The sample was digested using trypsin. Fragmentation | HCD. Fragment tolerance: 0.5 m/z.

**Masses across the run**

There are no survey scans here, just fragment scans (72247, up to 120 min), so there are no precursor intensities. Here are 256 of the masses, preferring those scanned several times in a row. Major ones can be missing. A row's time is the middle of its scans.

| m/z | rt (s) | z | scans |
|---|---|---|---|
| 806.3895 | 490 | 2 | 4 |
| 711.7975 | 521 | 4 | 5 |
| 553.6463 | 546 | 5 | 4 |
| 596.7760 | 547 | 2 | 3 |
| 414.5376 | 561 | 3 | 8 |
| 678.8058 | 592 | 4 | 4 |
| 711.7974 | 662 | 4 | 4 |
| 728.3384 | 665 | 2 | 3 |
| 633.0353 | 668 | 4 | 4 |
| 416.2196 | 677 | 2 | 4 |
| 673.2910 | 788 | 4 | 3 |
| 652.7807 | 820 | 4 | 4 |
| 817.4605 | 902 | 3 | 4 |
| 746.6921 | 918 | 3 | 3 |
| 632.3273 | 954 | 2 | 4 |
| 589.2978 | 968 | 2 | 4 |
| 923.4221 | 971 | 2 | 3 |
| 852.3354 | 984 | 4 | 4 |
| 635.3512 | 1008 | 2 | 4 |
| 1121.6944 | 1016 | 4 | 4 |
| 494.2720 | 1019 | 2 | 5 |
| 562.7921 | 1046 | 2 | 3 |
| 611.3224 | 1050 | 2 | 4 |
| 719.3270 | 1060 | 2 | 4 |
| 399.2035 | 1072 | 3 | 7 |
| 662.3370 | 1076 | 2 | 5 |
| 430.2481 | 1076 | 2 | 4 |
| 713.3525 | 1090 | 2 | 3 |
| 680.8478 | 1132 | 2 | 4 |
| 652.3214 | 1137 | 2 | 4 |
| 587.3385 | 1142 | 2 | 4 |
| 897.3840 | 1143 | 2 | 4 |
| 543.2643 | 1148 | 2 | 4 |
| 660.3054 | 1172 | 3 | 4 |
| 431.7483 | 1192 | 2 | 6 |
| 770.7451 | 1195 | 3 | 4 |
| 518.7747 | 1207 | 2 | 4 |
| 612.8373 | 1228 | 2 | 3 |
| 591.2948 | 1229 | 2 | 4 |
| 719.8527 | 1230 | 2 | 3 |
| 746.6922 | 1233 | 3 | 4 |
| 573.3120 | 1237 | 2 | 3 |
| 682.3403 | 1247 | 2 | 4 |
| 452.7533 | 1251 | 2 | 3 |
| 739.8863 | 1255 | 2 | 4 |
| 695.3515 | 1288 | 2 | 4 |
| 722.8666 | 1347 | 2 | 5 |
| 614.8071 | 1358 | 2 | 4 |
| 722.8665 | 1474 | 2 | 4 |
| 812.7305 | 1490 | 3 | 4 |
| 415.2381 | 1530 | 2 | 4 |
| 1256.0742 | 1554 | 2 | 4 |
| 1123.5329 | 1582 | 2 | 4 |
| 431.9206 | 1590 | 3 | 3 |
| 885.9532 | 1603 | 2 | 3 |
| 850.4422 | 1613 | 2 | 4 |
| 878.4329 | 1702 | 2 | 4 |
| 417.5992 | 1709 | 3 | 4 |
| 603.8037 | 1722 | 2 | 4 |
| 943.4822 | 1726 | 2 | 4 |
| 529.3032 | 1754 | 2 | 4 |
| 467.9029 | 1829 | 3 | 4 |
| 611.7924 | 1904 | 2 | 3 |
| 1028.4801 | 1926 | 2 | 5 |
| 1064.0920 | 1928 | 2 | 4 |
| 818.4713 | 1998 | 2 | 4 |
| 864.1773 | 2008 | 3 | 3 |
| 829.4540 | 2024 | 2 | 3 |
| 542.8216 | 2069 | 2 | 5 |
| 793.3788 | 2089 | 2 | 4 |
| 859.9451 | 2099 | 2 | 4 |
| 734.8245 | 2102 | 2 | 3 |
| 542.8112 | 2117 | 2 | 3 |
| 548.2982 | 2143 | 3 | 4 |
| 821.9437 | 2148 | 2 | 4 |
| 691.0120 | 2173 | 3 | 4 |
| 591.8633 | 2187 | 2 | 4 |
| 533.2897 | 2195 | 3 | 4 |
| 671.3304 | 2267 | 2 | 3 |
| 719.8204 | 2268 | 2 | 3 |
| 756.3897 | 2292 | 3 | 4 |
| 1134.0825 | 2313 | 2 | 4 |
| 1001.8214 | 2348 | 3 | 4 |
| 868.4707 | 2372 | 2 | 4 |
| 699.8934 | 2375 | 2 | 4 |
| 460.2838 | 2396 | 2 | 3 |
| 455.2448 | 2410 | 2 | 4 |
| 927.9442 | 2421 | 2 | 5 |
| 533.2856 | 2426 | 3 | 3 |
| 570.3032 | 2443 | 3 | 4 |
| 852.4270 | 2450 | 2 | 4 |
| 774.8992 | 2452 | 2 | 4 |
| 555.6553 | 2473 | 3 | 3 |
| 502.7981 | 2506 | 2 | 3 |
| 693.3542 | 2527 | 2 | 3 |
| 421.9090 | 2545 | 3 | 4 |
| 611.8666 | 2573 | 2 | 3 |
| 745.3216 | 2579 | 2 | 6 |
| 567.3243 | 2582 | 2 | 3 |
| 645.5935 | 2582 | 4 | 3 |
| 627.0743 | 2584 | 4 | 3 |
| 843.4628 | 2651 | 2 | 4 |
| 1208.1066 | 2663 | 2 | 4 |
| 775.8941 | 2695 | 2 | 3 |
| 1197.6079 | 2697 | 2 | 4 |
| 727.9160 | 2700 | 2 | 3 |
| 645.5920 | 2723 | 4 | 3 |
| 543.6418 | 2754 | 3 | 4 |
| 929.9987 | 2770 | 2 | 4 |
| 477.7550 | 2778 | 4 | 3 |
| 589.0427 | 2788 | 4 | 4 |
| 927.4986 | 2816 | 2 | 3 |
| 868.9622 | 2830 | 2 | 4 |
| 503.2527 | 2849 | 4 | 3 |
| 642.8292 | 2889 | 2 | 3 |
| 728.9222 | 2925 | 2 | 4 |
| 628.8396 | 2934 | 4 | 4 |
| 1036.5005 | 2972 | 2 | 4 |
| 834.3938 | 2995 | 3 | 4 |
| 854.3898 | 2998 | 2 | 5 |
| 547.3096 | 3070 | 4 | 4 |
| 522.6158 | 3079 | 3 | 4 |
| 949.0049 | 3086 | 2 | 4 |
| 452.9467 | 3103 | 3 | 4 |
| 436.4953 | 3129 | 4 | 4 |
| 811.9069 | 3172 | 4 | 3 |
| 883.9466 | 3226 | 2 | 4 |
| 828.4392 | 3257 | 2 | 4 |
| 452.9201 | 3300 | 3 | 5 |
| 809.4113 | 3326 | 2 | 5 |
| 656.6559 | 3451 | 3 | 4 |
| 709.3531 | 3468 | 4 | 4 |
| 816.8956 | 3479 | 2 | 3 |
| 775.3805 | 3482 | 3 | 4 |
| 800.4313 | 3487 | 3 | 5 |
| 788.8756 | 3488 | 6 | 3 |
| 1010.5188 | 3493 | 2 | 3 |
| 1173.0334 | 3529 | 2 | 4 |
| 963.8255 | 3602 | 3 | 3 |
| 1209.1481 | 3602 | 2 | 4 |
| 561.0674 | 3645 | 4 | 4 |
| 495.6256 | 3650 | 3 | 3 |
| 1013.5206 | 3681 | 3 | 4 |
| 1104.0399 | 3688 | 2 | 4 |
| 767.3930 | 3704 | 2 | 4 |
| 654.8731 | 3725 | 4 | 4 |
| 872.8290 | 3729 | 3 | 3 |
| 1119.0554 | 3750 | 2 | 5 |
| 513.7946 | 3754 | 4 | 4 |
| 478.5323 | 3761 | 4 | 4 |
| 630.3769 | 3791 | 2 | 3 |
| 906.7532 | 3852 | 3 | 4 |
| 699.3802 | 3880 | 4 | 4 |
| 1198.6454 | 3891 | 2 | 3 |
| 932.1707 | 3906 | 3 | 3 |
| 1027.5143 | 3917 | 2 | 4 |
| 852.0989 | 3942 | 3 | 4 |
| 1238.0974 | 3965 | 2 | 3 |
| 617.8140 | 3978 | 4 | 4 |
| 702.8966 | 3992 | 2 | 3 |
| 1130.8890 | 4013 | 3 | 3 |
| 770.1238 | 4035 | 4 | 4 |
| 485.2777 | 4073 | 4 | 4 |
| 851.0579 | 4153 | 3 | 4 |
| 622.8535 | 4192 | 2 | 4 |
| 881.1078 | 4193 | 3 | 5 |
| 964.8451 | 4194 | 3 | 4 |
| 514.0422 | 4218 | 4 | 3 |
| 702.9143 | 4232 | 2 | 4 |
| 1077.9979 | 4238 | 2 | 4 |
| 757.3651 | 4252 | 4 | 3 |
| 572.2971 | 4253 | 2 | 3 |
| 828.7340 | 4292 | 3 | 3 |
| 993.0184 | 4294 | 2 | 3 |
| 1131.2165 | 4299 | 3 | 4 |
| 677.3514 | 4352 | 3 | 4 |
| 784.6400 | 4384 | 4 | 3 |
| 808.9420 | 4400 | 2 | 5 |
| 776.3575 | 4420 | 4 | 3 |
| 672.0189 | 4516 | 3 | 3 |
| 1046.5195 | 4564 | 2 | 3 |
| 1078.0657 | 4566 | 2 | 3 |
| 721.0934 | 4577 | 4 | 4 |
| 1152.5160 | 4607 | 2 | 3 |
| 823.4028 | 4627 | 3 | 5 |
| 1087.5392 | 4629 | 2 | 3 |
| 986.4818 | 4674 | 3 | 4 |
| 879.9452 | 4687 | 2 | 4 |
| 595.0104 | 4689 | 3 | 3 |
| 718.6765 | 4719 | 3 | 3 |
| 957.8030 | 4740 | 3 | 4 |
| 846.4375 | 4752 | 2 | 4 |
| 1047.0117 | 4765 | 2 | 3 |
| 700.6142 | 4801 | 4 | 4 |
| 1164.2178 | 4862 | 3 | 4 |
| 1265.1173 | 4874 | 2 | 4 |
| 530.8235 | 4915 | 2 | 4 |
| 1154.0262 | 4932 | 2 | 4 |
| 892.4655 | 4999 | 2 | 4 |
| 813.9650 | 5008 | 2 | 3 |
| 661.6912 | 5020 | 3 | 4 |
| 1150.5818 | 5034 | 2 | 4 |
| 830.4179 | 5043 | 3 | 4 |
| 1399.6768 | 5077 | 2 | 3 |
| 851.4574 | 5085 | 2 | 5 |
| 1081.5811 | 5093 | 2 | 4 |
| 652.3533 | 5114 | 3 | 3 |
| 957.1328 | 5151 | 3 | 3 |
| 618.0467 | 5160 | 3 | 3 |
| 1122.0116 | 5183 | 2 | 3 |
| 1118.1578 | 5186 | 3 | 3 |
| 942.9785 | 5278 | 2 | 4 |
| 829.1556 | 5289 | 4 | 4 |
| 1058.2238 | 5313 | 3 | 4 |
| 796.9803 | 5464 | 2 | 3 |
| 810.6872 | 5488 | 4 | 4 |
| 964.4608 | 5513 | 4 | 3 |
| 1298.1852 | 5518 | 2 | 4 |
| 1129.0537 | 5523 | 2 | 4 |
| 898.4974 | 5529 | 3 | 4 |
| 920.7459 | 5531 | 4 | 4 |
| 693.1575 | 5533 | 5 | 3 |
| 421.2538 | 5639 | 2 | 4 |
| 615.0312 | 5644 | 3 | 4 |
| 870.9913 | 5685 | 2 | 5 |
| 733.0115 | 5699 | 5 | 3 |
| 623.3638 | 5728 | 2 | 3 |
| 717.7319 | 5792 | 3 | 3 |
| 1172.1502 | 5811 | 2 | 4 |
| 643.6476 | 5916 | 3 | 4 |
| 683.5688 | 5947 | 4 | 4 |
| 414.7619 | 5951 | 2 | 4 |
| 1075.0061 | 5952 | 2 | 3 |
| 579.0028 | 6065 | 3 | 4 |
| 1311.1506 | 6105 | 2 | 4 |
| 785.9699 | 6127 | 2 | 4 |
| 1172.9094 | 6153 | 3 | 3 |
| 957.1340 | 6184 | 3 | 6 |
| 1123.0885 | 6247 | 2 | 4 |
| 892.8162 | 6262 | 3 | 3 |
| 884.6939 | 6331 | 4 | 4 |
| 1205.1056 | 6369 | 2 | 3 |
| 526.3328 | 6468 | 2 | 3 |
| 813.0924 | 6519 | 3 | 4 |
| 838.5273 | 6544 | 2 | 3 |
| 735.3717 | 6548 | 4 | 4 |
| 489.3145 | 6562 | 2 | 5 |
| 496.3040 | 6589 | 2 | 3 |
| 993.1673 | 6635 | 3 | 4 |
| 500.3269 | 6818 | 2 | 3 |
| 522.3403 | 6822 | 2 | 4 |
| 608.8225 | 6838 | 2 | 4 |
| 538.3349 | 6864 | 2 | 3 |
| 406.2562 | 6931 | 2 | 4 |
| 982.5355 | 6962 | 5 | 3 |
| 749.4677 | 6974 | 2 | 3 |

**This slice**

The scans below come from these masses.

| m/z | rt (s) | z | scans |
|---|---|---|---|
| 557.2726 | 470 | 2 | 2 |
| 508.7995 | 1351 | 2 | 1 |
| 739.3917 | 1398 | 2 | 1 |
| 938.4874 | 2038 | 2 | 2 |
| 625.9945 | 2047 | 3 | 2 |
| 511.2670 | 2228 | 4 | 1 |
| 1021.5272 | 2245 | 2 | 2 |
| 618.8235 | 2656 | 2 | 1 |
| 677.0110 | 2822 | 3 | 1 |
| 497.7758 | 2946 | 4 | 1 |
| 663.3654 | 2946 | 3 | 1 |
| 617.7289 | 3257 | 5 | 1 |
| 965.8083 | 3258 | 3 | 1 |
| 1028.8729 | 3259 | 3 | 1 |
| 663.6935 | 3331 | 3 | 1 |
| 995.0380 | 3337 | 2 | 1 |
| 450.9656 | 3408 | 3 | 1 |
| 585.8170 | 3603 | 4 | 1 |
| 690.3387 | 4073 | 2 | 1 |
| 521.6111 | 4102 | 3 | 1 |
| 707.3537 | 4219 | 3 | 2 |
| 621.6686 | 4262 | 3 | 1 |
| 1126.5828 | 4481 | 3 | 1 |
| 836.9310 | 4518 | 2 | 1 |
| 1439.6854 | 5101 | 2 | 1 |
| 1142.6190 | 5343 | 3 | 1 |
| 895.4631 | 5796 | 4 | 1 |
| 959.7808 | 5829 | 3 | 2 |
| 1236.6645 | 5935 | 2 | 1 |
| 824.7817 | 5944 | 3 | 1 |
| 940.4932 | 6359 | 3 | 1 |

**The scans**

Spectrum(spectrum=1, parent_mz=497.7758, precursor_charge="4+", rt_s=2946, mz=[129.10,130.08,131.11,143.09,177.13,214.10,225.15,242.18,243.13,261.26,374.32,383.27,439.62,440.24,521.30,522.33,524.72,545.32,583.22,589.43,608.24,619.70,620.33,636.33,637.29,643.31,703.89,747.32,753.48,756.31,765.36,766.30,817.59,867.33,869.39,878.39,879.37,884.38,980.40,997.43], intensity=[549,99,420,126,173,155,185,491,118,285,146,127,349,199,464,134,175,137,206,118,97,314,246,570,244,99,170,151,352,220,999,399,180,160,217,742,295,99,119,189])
Possible peptides:
#1 LQIKVNDEGIIEDARFK (very high)
Explained peaks: 129.10 y1-H2O, 214.10 a2, 225.15 b2-NH3, 242.18 b2, 261.26 y4^2+, 383.27 y6^2+, 439.62 y7^2+, 521.30 y4, 522.33 y4 iso1, 524.72 y9^2+, 545.32 y14^3+, 583.22 y15^3+, 589.43 y10^2+, 636.33 y5, 637.29 y5 iso1, 703.89 y12^2+, 747.32 y6-H2O, 753.48 y13^2+, 765.36 y6, 766.30 y6 iso1, 817.59 y14^2+, 878.39 y7, 879.37 y7 iso1, 997.43 b9

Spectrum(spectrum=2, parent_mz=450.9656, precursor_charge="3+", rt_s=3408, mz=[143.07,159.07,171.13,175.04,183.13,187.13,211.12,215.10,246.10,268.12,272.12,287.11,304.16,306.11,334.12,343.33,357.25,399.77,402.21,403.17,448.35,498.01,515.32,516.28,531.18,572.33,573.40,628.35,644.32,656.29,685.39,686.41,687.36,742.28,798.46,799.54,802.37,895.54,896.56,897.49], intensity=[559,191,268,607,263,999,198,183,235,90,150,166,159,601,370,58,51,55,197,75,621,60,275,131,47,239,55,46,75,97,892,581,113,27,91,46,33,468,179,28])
Possible peptides:
#1 AVVSVPIIGIVKR (very high)
Explained peaks: 143.07 a2, 171.13 b2, 175.04 y1, 268.12 b6-H2O^2+, 287.11 y5^2+, 334.12 b7^2+, 343.33 y6^2+, 357.25 b4, 399.77 y7^2+, 402.21 y3, 403.17 y3 iso1, 448.35 y8^2+, 498.01 y9^2+, 515.32 y4, 572.33 y5, 573.40 y5 iso1, 685.39 y6, 798.46 y7, 799.54 y7 iso1, 895.54 y8, 896.56 y8 iso1

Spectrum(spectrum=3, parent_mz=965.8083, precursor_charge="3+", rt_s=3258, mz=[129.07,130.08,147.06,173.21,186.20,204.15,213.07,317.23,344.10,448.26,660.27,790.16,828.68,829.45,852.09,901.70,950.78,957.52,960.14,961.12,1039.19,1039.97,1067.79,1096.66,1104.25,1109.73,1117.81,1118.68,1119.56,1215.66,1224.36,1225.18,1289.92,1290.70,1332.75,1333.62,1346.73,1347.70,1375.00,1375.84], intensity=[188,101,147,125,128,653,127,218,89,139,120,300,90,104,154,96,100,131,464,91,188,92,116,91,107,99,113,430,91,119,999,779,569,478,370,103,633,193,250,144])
Possible peptides:
#1 SIMELSGRTENN(deam)RVVNFEGTPDMIGK (very low)
#2 SIMELSGRTENNRVVN(deam)FEGTPDMIGK (very low)
#3 SIMELSGRTEN(deam)NRVVNFEGTPDMIGK (very low)
Localization is not certain.
Explained peaks for the leading candidate: 129.07 y1-H2O, 147.06 y1, 173.21 a2, 186.20 y2-H2O, 204.15 y2, 317.23 y3, 448.26 y4, 660.27 y6, 901.70 b16^2+, 957.52 b9-H2O, 960.14 prec-H2O^3+, 1109.73 b20-H2O^2+ or y20-NH3^2+, 1118.68 b20^2+, 1215.66 b22-H2O^2+, 1224.36 b22^2+, 1289.92 b23^2+, 1346.73 b24^2+, 1375.00 b25^2+

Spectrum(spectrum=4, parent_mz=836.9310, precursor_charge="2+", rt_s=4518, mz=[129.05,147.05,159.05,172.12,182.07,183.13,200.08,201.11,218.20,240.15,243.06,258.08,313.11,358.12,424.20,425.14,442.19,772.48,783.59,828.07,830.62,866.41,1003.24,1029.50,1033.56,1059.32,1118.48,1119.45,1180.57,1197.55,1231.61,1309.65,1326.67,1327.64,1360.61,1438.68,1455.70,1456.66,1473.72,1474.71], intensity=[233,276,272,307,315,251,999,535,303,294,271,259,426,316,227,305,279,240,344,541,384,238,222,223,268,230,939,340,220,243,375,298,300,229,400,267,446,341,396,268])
Possible peptides:
#1 QALELPRELFEEQA (very high)
Explained peaks: 172.12 a2, 182.07 b2-H2O, 200.08 b2, 218.20 y2, 313.11 b3, 424.20 b4-H2O, 425.14 b4-NH3, 442.19 b4, 828.07 prec-H2O^2+, 1033.56 b9-NH3, 1118.48 y9, 1119.45 y9 iso1, 1180.57 b10-NH3, 1197.55 b10, 1231.61 y10, 1309.65 b11-NH3, 1326.67 b11, 1327.64 b11 iso1, 1360.61 y11, 1438.68 b12-NH3, 1455.70 b12, 1456.66 b12 iso1, 1473.72 y12, 1474.71 y12 iso1

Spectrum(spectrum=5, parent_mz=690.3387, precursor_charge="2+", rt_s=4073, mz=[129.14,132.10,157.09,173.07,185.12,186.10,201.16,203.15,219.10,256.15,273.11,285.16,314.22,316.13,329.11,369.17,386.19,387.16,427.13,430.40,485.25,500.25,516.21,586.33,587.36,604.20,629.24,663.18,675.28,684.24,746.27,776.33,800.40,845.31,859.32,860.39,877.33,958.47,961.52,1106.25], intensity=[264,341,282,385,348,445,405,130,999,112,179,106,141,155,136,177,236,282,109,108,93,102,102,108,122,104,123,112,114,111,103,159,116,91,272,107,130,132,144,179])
Possible peptides:
#1 LAEGEEFTVGQSI (very high)
Explained peaks: 132.10 y1, 157.09 a2, 185.12 b2, 201.16 y2-H2O, 219.10 y2, 314.22 b3, 329.11 y3-H2O, 386.19 y4-H2O, 387.16 y4-NH3, 485.25 y5-H2O, 500.25 b5, 586.33 y6-H2O, 587.36 y6-NH3, 604.20 y6, 629.24 b6, 776.33 b7, 859.32 b8-H2O, 860.39 b8-H2O iso1, 877.33 b8, 958.47 b9-H2O

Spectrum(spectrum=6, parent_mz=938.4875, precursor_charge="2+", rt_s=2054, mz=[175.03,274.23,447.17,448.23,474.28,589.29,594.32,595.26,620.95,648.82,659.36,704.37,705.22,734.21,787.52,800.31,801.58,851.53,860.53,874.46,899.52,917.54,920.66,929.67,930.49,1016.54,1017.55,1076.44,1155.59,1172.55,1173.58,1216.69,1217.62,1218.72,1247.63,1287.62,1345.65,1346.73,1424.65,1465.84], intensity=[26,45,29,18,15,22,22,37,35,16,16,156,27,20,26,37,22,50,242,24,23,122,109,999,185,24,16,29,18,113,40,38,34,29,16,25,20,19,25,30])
Possible peptides:
#1 RFGVEDGSVEGLRAEVR (very high)
Explained peaks: 175.03 y1, 274.23 y2, 474.28 y4, 589.29 b5, 704.37 b6, 705.22 b6 iso1, 800.31 y7, 860.53 y16^2+, 929.67 prec-H2O^2+, 1076.44 b10, 1155.59 y11-NH3, 1172.55 y11, 1173.58 y11 iso1, 1287.62 y12

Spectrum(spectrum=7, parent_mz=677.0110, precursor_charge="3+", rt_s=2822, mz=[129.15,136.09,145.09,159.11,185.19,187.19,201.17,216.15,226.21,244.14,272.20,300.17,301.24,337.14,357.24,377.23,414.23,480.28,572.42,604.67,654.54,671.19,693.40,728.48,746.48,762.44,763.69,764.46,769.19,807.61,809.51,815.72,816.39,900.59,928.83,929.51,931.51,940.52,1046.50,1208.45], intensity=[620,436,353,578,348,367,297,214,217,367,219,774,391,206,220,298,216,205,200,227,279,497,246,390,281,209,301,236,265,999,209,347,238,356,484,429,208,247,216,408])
Possible peptides:
#1 ATGWSAFYVDGKWVEGKK (very high)
Explained peaks: 129.15 y1-H2O, 136.09 immonium Y, 145.09 a2, 159.11 immonium W, 671.19 prec-H2O^3+, 693.40 a7, 728.48 y12^2+, 746.48 y6, 763.69 y13^2+, 807.61 y14^2+, 900.59 y15^2+, 928.83 y16^2+, 931.51 y8, 1046.50 y9

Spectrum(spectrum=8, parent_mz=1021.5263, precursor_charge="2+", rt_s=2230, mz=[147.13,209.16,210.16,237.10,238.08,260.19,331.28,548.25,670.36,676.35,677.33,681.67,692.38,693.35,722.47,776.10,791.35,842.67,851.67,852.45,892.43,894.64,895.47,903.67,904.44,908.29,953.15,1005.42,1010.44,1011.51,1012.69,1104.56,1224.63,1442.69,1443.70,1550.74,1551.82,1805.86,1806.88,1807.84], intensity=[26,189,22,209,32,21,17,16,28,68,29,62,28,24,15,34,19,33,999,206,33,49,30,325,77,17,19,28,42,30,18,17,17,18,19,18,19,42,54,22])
Possible peptides:
#1 HVPGTPYWVITN(deam)TNTGRK (moderate)
#2 HVPGTPYWVITNTN(deam)TGRK (very low)
Localization is not certain.
Explained peaks for the leading candidate: 147.13 y1, 209.16 a2, 237.10 b2, 676.35 y6, 677.33 y6 iso1, 776.10 y13^2+, 791.35 y7, 892.43 y8, 894.64 y16-H2O^2+, 903.67 y16^2+, 1005.42 y9, 1104.56 y10, 1550.74 y13, 1551.82 y13 iso1, 1805.86 y16, 1806.88 y16 iso1

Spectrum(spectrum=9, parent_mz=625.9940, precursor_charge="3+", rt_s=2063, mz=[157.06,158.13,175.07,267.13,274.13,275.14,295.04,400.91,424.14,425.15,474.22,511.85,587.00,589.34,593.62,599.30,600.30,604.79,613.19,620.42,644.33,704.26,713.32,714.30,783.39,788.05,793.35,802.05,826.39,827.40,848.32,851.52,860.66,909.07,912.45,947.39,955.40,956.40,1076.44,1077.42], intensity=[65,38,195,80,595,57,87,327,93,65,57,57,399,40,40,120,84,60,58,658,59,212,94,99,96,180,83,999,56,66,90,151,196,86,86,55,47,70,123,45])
The same neutral mass as scan 6, at another charge and at about the same time. The peaks in common include that scan's b5, b6, b10, y1, y2 and y16^2+.
Possible peptides:
#1 RFGVEDGSVEGLRAEVR (very high)
Explained peaks: 157.06 y1-H2O, 175.07 y1, 274.13 y2, 295.04 b5^2+, 400.91 y7^2+, 587.00 y11^2+, 589.34 b5, 644.33 y12^2+, 704.26 b6, 783.39 y7-NH3, 793.35 b15-NH3^2+ or b15-H2O^2+, 802.05 b15^2+, 848.32 b8, 851.52 b16^2+ or y16-H2O^2+, 860.66 y16^2+, 912.45 y8-NH3, 947.39 b9, 1076.44 b10, 1077.42 b10 iso1

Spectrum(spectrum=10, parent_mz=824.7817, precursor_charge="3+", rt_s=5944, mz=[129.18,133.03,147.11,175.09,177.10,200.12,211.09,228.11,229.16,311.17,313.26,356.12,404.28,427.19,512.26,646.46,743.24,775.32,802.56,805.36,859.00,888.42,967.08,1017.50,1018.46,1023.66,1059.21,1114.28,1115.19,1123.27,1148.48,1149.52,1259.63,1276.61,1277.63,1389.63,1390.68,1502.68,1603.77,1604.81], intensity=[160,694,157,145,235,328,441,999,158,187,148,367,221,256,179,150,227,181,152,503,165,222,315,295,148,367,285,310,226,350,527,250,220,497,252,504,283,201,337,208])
Possible peptides:
#1 VQQAIDTITLLQMEIEELKEK (very high)
Explained peaks: 147.11 y1, 200.12 a2, 211.09 b2-NH3, 228.11 b2, 356.12 b3, 404.28 y3, 427.19 b4, 512.26 a5, 646.46 y5, 775.32 y6, 802.56 y13^2+, 859.00 y14^2+, 888.42 y7, 967.08 y16^2+, 1017.50 y8, 1018.46 y8 iso1, 1023.66 y17^2+, 1059.21 y18^2+, 1114.28 y19-H2O^2+, 1123.27 y19^2+, 1148.48 y9, 1149.52 y9 iso1, 1259.63 y10-NH3, 1276.61 y10, 1277.63 y10 iso1, 1389.63 y11, 1390.68 y11 iso1, 1502.68 y12, 1603.77 y13, 1604.81 y13 iso1

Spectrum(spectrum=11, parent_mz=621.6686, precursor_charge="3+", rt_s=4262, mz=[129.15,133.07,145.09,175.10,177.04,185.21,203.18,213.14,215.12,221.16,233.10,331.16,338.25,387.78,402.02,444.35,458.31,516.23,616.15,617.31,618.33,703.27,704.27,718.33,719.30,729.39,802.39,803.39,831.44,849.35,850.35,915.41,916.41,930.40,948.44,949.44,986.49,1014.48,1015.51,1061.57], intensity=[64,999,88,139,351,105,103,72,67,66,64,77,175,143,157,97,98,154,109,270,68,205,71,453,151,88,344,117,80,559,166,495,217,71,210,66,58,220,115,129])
Possible peptides:
#1 ADFRNVVLVMTTNAGVR (very high)
Explained peaks: 175.10 y1, 331.16 y3, 402.02 b7^2+ or y4, 458.31 b8^2+, 516.23 y5, 617.31 y6, 618.33 y6 iso1, 703.27 b6, 704.27 b6 iso1, 718.33 y7, 719.30 y7 iso1, 802.39 b7, 803.39 b7 iso1, 831.44 y8-H2O, 849.35 y8, 850.35 y8 iso1, 915.41 b8, 916.41 b8 iso1, 930.40 y9-H2O, 948.44 y9, 949.44 y9 iso1, 986.49 a9, 1014.48 b9, 1015.51 b9 iso1, 1061.57 y10

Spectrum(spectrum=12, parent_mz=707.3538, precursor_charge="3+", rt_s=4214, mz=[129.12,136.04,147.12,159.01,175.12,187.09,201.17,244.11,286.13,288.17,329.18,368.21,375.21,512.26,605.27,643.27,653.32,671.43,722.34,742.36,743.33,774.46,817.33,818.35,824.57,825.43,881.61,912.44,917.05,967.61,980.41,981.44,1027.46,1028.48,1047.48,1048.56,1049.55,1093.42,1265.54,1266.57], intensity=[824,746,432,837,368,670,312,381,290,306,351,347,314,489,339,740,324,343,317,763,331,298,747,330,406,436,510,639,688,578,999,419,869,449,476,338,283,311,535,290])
Possible peptides:
#1 DATFK(ac)PDYLDGLVMHVEK (very low)
Explained peaks: 129.12 y1-H2O, 136.04 immonium Y, 147.12 y1, 159.01 a2, 187.09 b2, 288.17 b3, 375.21 y3, 512.26 y4, 605.27 b5, 643.27 y5, 742.36 y6, 743.33 y6 iso1, 817.33 b7, 818.35 b7 iso1, 912.44 y8, 917.05 y15^2+, 967.61 y16^2+, 980.41 b8, 981.44 b8 iso1, 1027.46 y9, 1028.48 y9 iso1, 1093.42 b9, 1265.54 b11, 1266.57 b11 iso1

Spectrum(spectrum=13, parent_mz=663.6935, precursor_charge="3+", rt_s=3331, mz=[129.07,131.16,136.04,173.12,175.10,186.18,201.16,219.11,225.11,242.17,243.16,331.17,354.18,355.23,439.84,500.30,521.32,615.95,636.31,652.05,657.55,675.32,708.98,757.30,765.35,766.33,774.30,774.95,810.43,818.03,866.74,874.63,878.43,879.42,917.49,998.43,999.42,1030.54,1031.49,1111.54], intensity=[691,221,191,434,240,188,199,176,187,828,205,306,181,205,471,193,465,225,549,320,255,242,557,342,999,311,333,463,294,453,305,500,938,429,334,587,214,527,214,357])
Compared with scan 1, the neutral mass is about 0.98 Da heavier. Shared peaks include scan 1's b2, y4, y5, y6, y7, y7^2+ and y14^2+.
Possible peptides:
#1 LQIKVN(deam)DEGIIEDARFK (moderate)
Explained peaks: 129.07 y1-H2O, 225.11 b2-NH3, 242.17 b2, 331.17 y8^3+, 355.23 b3, 439.84 y7^2+, 521.32 y4, 636.31 y5, 765.35 y6, 766.33 y6 iso1, 818.03 y14^2+, 874.63 y15^2+, 878.43 y7, 879.42 y7 iso1, 998.43 b9, 999.42 b9 iso1, 1111.54 b10

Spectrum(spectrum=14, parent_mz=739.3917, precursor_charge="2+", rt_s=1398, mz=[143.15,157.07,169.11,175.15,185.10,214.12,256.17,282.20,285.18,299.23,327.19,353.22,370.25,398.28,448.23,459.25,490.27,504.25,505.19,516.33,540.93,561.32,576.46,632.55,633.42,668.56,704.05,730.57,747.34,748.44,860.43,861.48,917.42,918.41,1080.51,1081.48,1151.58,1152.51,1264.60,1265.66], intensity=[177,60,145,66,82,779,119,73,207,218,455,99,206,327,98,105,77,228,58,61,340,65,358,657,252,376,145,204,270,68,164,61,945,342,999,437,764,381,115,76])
Possible peptides:
#1 AAALAYGLDKGTGNR (very high)
Explained peaks: 143.15 b2, 157.07 y1-H2O, 175.15 y1, 214.12 b3, 299.23 a4, 327.19 b4, 370.25 a5, 398.28 b5, 459.25 y9^2+, 504.25 y5, 505.19 y5 iso1, 516.33 b11^2+, 540.93 y10^2+, 561.32 b6, 576.46 y11^2+, 668.56 y13^2+, 704.05 y14^2+, 730.57 prec-H2O^2+, 747.34 y7, 748.44 y7 iso1, 860.43 y8, 861.48 y8 iso1, 917.42 y9, 918.41 y9 iso1, 1080.51 y10, 1081.48 y10 iso1, 1151.58 y11, 1152.51 y11 iso1, 1264.60 y12, 1265.66 y12 iso1

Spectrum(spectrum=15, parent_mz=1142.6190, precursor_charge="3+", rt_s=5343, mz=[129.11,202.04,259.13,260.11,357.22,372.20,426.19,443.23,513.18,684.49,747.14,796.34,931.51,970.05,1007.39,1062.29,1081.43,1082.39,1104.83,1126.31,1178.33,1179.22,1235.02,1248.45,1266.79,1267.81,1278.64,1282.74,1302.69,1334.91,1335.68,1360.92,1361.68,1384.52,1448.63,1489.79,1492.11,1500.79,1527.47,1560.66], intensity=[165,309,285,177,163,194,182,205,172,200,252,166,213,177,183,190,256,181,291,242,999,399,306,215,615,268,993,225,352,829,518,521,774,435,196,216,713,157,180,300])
Possible peptides:
#1 NSGLASQVISLPPFQVDLSRRELSINDEVIK isolated at M+1 (moderate)
#2 NSGLASQVISLPPFQVDLSRRELSIN(deam)DEVIK (very low)
The 1 Da shift has two readings: isotope or deamidation.
Explained peaks for the leading candidate: 129.11 y1-H2O, 202.04 b2, 259.13 b3, 372.20 b4, 426.19 b5-NH3, 443.23 b5, 513.18 b6-NH3, 1007.39 y17^2+, 1081.43 y18^2+, 1178.33 y20^2+, 1235.02 y21^2+, 1278.64 y22^2+, 1334.91 y23^2+, 1384.52 y24^2+, 1448.63 y25^2+, 1492.11 y26^2+, 1527.47 y27^2+

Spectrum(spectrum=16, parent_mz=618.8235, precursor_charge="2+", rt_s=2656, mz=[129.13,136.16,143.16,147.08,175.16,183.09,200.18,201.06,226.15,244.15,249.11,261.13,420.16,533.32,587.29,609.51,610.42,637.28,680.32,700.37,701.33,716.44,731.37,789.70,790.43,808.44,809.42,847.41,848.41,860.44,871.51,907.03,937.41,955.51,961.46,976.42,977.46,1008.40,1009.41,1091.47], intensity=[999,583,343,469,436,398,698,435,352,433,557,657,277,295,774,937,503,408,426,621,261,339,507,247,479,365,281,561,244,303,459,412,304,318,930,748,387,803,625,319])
Possible peptides:
#1 RAPFDLFENK (high)
Explained peaks: 129.13 a1 or y1-H2O, 147.08 y1, 200.18 a2, 261.13 y2, 587.29 b5, 609.51 prec-H2O^2+, 700.37 b6, 701.33 b6 iso1, 847.41 b7, 848.41 b7 iso1, 976.42 b8, 977.46 b8 iso1

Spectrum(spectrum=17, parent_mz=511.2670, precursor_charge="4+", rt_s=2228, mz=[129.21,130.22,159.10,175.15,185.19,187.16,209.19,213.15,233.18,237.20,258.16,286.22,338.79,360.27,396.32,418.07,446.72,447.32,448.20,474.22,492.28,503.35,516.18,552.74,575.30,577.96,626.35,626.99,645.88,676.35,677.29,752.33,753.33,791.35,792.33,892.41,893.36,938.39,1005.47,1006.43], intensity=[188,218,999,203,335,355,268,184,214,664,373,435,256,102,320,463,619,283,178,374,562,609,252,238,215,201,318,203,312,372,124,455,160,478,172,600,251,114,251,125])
Possible peptides:
#1 HVPGTPYWVITN(deam)TNTGRK (very high)
Explained peaks: 159.10 immonium W, 209.19 a2, 237.20 b2, 338.79 y6^2+, 360.27 y3, 396.32 y7^2+, 446.72 y8^2+, 474.22 b5-H2O, 492.28 b5, 503.35 y9^2+, 552.74 y10^2+, 575.30 y5, 626.35 b11^2+, 645.88 y11^2+, 676.35 y6, 677.29 y6 iso1, 752.33 b7, 753.33 b7 iso1, 791.35 y7, 792.33 y7 iso1, 892.41 y8, 893.36 y8 iso1, 938.39 b8, 1005.47 y9, 1006.43 y9 iso1

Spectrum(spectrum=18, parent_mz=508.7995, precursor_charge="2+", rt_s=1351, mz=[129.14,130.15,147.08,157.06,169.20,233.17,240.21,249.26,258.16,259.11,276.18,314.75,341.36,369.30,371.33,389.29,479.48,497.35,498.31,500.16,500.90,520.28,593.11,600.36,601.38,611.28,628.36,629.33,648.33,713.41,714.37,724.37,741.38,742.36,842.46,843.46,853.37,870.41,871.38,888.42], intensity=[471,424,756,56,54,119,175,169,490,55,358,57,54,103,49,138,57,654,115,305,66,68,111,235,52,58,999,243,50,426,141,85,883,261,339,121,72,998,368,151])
Possible peptides:
#1 RVLQMLEK (very high)
Explained peaks: 129.14 a1, 147.08 y1, 240.21 b4-H2O^2+, 249.26 b4^2+, 258.16 y2-H2O, 276.18 y2, 314.75 b5^2+, 341.36 a3, 369.30 b3, 389.29 y3, 497.35 b4, 498.31 b4 iso1, 500.16 prec-H2O^2+, 520.28 y4, 600.36 a5, 611.28 b5-NH3, 628.36 b5, 629.33 b5 iso1, 648.33 y5, 724.37 b6-NH3, 741.38 b6, 742.36 b6 iso1, 853.37 b7-NH3, 870.41 b7, 871.38 b7 iso1

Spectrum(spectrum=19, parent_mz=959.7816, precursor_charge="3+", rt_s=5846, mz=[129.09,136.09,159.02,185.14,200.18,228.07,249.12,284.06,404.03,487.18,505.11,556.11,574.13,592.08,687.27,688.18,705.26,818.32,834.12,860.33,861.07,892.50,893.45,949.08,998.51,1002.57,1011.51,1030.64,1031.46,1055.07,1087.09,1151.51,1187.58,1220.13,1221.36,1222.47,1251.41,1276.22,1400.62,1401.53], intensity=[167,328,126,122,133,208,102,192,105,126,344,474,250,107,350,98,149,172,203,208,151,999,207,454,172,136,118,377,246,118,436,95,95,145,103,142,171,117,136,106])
Possible peptides:
#1 (pyro)-QEYTSLLYIPSQAPWDM(ox)WNRDHK (very high)
Explained peaks: 129.09 y1-H2O, 136.09 immonium Y, 159.02 immonium W, 200.18 y3^2+, 284.06 y2, 404.03 b3, 487.18 b4-H2O, 505.11 b4, 574.13 b5-H2O, 592.08 b5, 687.27 b6-H2O or y16^3+, 705.26 b6, 818.32 b7, 892.50 y14^2+, 949.08 y15^2+, 1030.64 y16^2+, 1087.09 y17^2+, 1400.62 y10, 1401.53 y10 iso1

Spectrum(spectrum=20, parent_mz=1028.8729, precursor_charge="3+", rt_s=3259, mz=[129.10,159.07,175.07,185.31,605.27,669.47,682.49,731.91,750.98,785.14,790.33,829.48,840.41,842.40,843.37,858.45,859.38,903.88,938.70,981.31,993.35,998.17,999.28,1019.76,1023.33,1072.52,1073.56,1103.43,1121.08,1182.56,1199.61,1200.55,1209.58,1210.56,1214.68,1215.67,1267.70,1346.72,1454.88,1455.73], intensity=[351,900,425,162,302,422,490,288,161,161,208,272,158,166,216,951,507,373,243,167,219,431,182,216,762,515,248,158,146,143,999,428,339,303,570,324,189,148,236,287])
Possible peptides:
#1 FIDNPRHIEIQVLGDKHGNALWLNER (high)
Explained peaks: 159.07 immonium W, 175.07 y1, 605.27 y10^2+, 669.47 y11^2+, 682.49 b11^2+, 731.91 b12^2+, 790.33 b21^3+, 903.88 y23^3+, 938.70 b16^2+, 993.35 b8, 998.17 b17-H2O^2+, 1072.52 y9, 1073.56 y9 iso1, 1103.43 y19^2+, 1209.58 y10, 1210.56 y10 iso1, 1455.73 b25^2+

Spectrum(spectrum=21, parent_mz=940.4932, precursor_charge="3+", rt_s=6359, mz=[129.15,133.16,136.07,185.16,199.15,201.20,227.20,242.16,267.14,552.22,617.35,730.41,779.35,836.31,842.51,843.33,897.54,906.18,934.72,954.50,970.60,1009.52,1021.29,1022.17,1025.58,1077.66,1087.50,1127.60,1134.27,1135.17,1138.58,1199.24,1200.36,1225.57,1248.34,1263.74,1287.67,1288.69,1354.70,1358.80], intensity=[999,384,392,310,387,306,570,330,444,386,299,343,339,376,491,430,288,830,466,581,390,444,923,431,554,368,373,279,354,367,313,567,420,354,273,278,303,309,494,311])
Possible peptides:
#1 MYKENITEPEILASLDELIGRWAK (very high)
Explained peaks: 136.07 immonium Y, 267.14 a2, 552.22 b4, 617.35 y5, 730.41 y6, 779.35 b6, 842.51 y22^3+, 906.18 y16^2+, 934.72 prec-H2O^3+, 970.60 y17^2+, 1009.52 b8, 1021.29 y18^2+, 1077.66 y19^2+, 1087.50 y9, 1199.24 y21^2+, 1287.67 y11, 1358.80 y12

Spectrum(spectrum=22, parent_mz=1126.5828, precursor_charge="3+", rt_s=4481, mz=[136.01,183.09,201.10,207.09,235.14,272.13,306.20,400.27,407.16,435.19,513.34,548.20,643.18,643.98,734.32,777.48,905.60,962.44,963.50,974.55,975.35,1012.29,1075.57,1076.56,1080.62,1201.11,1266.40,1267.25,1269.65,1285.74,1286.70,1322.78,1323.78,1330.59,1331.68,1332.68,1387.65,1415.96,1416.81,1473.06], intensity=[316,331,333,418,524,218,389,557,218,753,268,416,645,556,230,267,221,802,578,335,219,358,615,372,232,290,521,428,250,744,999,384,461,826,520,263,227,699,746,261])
Possible peptides:
#1 AYAEIWLDQEKVATTDEEPILGQTYLPRK (high)
Explained peaks: 136.01 immonium Y, 207.09 a2, 235.14 b2, 306.20 b3, 400.27 y3, 407.16 a4, 435.19 b4, 513.34 y4, 548.20 b5, 734.32 b6, 777.48 y6, 905.60 y7, 962.44 b8 or y8, 1075.57 y9, 1076.56 y9 iso1, 1266.40 y22^2+, 1285.74 y11, 1322.78 y23^2+, 1330.59 b11-NH3, 1331.68 b11-NH3 iso1, 1415.96 y24^2+

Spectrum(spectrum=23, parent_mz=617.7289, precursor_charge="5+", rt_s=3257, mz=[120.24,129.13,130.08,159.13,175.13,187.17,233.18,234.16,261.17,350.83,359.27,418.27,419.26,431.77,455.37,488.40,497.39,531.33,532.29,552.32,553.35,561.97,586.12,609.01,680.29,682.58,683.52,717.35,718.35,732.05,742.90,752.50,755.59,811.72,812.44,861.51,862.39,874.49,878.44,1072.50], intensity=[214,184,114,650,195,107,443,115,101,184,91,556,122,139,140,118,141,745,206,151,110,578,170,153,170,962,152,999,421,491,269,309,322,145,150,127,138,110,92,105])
Same neutral mass as scan 20, in a different charge state and at about the same time. The peaks in common include that scan's b11^2+, b12^2+, y1 and y9.
Possible peptides:
#1 FIDNPRHIEIQVLGDKHGNALWLNER (very high)
Explained peaks: 159.13 immonium W, 175.13 y1, 233.18 a2, 261.17 b2, 359.27 y5^2+, 418.27 y3, 419.26 y3 iso1, 497.39 b8^2+, 531.33 y4, 532.29 y4 iso1, 561.97 b9^2+, 682.58 b11^2+, 717.35 y5, 718.35 y5 iso1, 732.05 b12^2+, 752.50 b20^3+, 755.59 y13^2+, 861.51 y15^2+, 862.39 b7-H2O, 874.49 b15^2+, 1072.50 y9

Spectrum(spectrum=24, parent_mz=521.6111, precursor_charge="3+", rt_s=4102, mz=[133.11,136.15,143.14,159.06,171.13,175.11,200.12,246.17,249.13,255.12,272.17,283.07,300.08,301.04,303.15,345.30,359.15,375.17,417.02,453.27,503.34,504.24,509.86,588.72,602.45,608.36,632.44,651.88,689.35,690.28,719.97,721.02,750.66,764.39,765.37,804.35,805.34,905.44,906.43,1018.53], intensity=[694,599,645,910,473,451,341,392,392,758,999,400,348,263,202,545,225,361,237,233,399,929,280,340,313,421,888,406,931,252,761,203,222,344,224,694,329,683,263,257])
Possible peptides:
#1 WLGGMLTN(deam)WKTVR (very high)
Explained peaks: 159.06 immonium W, 175.11 y1, 272.17 a2, 300.08 b2, 345.30 y5^2+, 375.17 y3, 453.27 y7^2+, 503.34 y4, 509.86 y8^2+, 632.44 y11^2+, 689.35 y5, 690.28 y5 iso1, 804.35 y6, 805.34 y6 iso1, 905.44 y7, 906.43 y7 iso1, 1018.53 y8

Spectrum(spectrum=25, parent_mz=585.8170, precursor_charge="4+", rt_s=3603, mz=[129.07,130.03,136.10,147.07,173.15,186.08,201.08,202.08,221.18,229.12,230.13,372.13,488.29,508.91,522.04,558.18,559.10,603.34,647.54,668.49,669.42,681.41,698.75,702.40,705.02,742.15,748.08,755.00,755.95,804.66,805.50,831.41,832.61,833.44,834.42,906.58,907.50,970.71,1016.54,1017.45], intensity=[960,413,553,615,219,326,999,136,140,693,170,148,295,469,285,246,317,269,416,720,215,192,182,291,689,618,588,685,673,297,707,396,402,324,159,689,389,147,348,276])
Possible peptides:
#1 VEATKFTEVGYVGKEVDSIIR (very high)
Explained peaks: 136.10 immonium Y, 201.08 a2, 229.12 b2, 488.29 y4, 508.91 y9^2+, 522.04 y14^3+, 558.18 y10^2+, 603.34 y5, 647.54 y17^3+ or b18^3+, 668.49 y12^2+, 681.41 y18^3+, 702.40 y6, 705.02 y19^3+, 748.08 y20^3+, 831.41 y7, 906.58 y16^2+, 970.71 y17^2+ or b18^2+, 1016.54 y9, 1017.45 y9 iso1

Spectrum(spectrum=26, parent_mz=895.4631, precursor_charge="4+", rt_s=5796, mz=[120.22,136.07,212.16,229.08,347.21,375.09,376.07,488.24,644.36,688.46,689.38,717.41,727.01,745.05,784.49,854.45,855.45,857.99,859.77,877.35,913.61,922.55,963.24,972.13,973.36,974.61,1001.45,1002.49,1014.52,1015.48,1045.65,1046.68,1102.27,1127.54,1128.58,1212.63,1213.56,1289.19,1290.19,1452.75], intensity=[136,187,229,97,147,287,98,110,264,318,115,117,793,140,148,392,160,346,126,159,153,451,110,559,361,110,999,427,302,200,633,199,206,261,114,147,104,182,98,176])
Possible peptides:
#1 RTAVSEPLFPNYLFVEFDPEVIHTTTINATR isolated at M+1 (high)
Explained peaks: 120.22 immonium F, 136.07 immonium Y, 347.21 y3, 644.36 b6, 688.46 b12^2+, 727.01 y13^2+, 745.05 b13^2+, 784.49 y14^2+, 854.45 b8, 855.45 b8 iso1, 857.99 y15^2+, 859.77 y22^3+ or b15-NH3^2+, 877.35 y8, 913.61 y16-H2O^2+, 922.55 y16^2+, 972.13 y17^2+, 1001.45 b9, 1002.49 b9 iso1, 1014.52 y9, 1015.48 y9 iso1, 1045.65 y18^2+, 1102.27 y19^2+, 1127.54 y10, 1128.58 y10 iso1, 1212.63 b11, 1213.56 b11 iso1, 1289.19 y22^2+, 1452.75 y13

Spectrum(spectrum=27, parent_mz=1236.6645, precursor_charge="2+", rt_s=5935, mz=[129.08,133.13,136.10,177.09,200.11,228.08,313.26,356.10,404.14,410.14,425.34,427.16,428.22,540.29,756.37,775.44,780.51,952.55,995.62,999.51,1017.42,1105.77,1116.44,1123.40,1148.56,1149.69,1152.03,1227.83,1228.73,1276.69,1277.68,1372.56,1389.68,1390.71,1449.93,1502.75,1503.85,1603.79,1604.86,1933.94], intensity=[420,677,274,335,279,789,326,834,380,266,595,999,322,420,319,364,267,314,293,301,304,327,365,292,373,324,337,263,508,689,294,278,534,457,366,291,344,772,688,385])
Same neutral mass as scan 10, in a different charge state and at about the same time. Shared peaks include that scan's y6, y8, y9, y10, y11, y12, y13 and y19^2+.
Possible peptides:
#1 VQQAIDTITLLQMEIEELKEK (very high)
Explained peaks: 129.08 y1-H2O, 200.11 a2, 228.08 b2, 356.10 b3, 404.14 y3, 410.14 b4-NH3, 427.16 b4, 428.22 b4 iso1, 540.29 b5, 756.37 b7, 775.44 y6, 952.55 b9-H2O, 999.51 y8-H2O, 1017.42 y8, 1123.40 y19^2+, 1148.56 y9, 1149.69 y9 iso1, 1227.83 prec-H2O^2+, 1276.69 y10, 1277.68 y10 iso1, 1372.56 y11-NH3, 1389.68 y11, 1390.71 y11 iso1, 1502.75 y12, 1603.79 y13, 1604.86 y13 iso1

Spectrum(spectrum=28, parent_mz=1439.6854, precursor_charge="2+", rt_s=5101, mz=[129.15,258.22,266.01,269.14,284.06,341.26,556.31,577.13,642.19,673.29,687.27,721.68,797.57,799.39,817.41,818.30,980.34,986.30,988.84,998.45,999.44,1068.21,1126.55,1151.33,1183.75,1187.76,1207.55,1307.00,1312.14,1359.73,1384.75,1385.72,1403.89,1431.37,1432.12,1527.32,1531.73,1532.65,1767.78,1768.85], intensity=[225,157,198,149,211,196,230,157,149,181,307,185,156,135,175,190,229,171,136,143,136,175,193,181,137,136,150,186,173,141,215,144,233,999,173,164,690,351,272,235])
Possible peptides:
#1 QEYTSLLYIPSQAPWDMWNRDHK (high)
Explained peaks: 129.15 y1-H2O, 258.22 b2, 266.01 y2-H2O, 284.06 y2, 817.41 b7-H2O, 818.30 b7-NH3, 980.34 b8-H2O, 986.30 y7, 998.45 b8, 1126.55 y18-H2O^2+, 1384.75 y10, 1385.72 y10 iso1, 1767.78 y14, 1768.85 y14 iso1

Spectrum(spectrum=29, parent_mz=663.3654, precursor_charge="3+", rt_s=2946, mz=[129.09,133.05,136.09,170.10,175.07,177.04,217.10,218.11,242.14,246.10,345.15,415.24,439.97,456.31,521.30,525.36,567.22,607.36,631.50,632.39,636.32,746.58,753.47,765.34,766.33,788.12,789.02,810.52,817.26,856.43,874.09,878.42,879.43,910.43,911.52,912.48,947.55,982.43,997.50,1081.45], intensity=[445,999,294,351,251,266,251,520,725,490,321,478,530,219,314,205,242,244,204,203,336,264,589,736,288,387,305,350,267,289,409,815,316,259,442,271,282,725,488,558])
Same neutral mass as scan 1, at another charge and at about the same time. The peaks in common include that scan's b2, b9, y4, y5, y6, y7, y13^2+ and y14^2+.
Possible peptides:
#1 LQIKVNDEGIIEDARFK (very high)
Explained peaks: 129.09 y1-H2O, 242.14 b2, 521.30 y4, 636.32 y5, 753.47 y13^2+, 765.34 y6, 766.33 y6 iso1, 817.26 y14^2+, 874.09 y15^2+, 878.42 y7, 879.43 y7 iso1, 997.50 b9

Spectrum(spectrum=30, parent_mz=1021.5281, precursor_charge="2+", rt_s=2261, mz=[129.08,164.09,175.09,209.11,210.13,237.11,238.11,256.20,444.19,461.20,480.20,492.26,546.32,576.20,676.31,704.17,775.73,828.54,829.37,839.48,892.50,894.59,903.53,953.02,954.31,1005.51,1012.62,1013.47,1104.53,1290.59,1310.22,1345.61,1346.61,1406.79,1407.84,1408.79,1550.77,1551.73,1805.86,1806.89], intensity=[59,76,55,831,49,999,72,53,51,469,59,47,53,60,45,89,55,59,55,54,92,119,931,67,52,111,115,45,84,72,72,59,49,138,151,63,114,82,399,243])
Same neutral mass as scan 17, at another charge. A modification may sit on another residue here, which would move the fragments between the two sites. Recurring here: scan 17's b2, b5, y8 and y9.
Possible peptides:
#1 HVPGTPYWVITNTN(deam)TGRK (high)
#2 HVPGTPYWVITN(deam)TNTGRK (very low)
Localization is not certain.
Explained peaks for the leading candidate: 129.08 y1-H2O, 209.11 a2, 237.11 b2, 444.19 y4-NH3, 461.20 y4, 492.26 b5, 576.20 y5, 775.73 y13^2+, 892.50 y8, 894.59 y16-H2O^2+, 903.53 y16^2+, 953.02 y17^2+, 1005.51 y9, 1012.62 prec-H2O^2+, 1104.53 y10, 1290.59 y11, 1550.77 y13, 1551.73 y13 iso1, 1805.86 y16, 1806.89 y16 iso1

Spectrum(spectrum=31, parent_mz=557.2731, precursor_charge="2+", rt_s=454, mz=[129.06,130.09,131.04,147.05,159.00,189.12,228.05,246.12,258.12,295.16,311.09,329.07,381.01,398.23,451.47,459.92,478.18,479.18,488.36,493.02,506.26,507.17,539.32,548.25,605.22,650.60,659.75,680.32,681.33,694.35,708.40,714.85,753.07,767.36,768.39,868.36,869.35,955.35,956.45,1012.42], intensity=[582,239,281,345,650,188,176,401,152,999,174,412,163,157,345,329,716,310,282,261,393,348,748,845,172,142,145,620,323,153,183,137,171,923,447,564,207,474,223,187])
Possible peptides:
#1 TGSTSSSSSGKK (very high)
Explained peaks: 129.06 y1-H2O, 131.04 a2, 147.05 y1, 159.00 b2, 228.05 b3-H2O, 246.12 b3, 258.12 y2-NH3, 329.07 b4-H2O, 478.18 y10^2+, 506.26 y5, 548.25 prec-H2O^2+, 680.32 y7, 681.33 y7 iso1, 767.36 y8, 768.39 y8 iso1, 868.36 y9, 869.35 y9 iso1, 955.35 y10, 956.45 y10 iso1, 1012.42 y11

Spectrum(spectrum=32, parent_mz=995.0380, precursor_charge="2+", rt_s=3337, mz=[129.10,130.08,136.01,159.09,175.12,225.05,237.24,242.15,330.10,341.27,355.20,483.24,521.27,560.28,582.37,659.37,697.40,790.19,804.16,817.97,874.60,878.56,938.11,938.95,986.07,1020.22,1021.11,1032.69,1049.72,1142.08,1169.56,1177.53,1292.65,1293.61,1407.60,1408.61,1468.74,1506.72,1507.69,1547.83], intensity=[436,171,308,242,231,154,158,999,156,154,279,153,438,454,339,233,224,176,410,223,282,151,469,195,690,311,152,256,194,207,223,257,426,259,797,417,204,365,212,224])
Against scan 29, the neutral mass is about 0.99 Da heavier. Shared peaks include that scan's b2, y4 and y7.
Possible peptides:
#1 LQIKVN(deam)DEGIIEDARFK (very high)
Explained peaks: 129.10 y1-H2O, 225.05 b2-NH3, 242.15 b2, 355.20 b3, 483.24 b4, 521.27 y4, 582.37 b5, 697.40 b6, 817.97 y14^2+, 874.60 y15^2+, 878.56 y7, 986.07 prec-H2O^2+, 1177.53 y10, 1292.65 y11, 1293.61 y11 iso1, 1407.60 y12, 1408.61 y12 iso1, 1468.74 b13, 1506.72 y13, 1507.69 y13 iso1

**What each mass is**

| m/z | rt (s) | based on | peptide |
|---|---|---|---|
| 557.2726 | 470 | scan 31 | TGSTSSSSSGKK |
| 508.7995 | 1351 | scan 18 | RVLQMLEK |
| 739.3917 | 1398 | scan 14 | AAALAYGLDKGTGNR |
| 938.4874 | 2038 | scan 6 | RFGVEDGSVEGLRAEVR |
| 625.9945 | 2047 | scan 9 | RFGVEDGSVEGLRAEVR |
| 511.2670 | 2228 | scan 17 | HVPGTPYWVITN(deam)TNTGRK |
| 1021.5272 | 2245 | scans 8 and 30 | HVPGTPYWVITNTN(deam)TGRK (site uncertain) |
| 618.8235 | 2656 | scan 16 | RAPFDLFENK |
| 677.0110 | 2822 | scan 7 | ATGWSAFYVDGKWVEGKK |
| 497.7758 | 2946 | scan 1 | LQIKVNDEGIIEDARFK |
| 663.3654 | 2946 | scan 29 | LQIKVNDEGIIEDARFK |
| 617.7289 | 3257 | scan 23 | FIDNPRHIEIQVLGDKHGNALWLNER |
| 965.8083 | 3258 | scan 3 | SIMELSGRTENN(deam)RVVNFEGTPDMIGK (only a guess) |
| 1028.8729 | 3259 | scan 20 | FIDNPRHIEIQVLGDKHGNALWLNER |
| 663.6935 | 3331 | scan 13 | LQIKVN(deam)DEGIIEDARFK (uncertain) |
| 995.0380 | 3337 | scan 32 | LQIKVN(deam)DEGIIEDARFK |
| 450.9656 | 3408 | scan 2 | AVVSVPIIGIVKR |
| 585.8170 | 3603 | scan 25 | VEATKFTEVGYVGKEVDSIIR |
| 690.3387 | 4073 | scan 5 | LAEGEEFTVGQSI |
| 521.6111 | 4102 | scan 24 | WLGGMLTN(deam)WKTVR |
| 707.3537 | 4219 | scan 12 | DATFK(ac)PDYLDGLVMHVEK (only a guess) |
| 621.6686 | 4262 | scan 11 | ADFRNVVLVMTTNAGVR |
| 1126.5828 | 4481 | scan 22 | AYAEIWLDQEKVATTDEEPILGQTYLPRK |
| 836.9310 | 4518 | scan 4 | QALELPRELFEEQA |
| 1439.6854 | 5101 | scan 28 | QEYTSLLYIPSQAPWDMWNRDHK |
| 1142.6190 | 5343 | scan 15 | NSGLASQVISLPPFQVDLSRRELSINDEVIK isolated at M+1 (uncertain) |
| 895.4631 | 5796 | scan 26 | RTAVSEPLFPNYLFVEFDPEVIHTTTINATR isolated at M+1 |
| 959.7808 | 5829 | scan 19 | (pyro)-QEYTSLLYIPSQAPWDM(ox)WNRDHK |
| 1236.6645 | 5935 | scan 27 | VQQAIDTITLLQMEIEELKEK |
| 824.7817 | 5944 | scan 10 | VQQAIDTITLLQMEIEELKEK |
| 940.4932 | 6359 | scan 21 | MYKENITEPEILASLDELIGRWAK |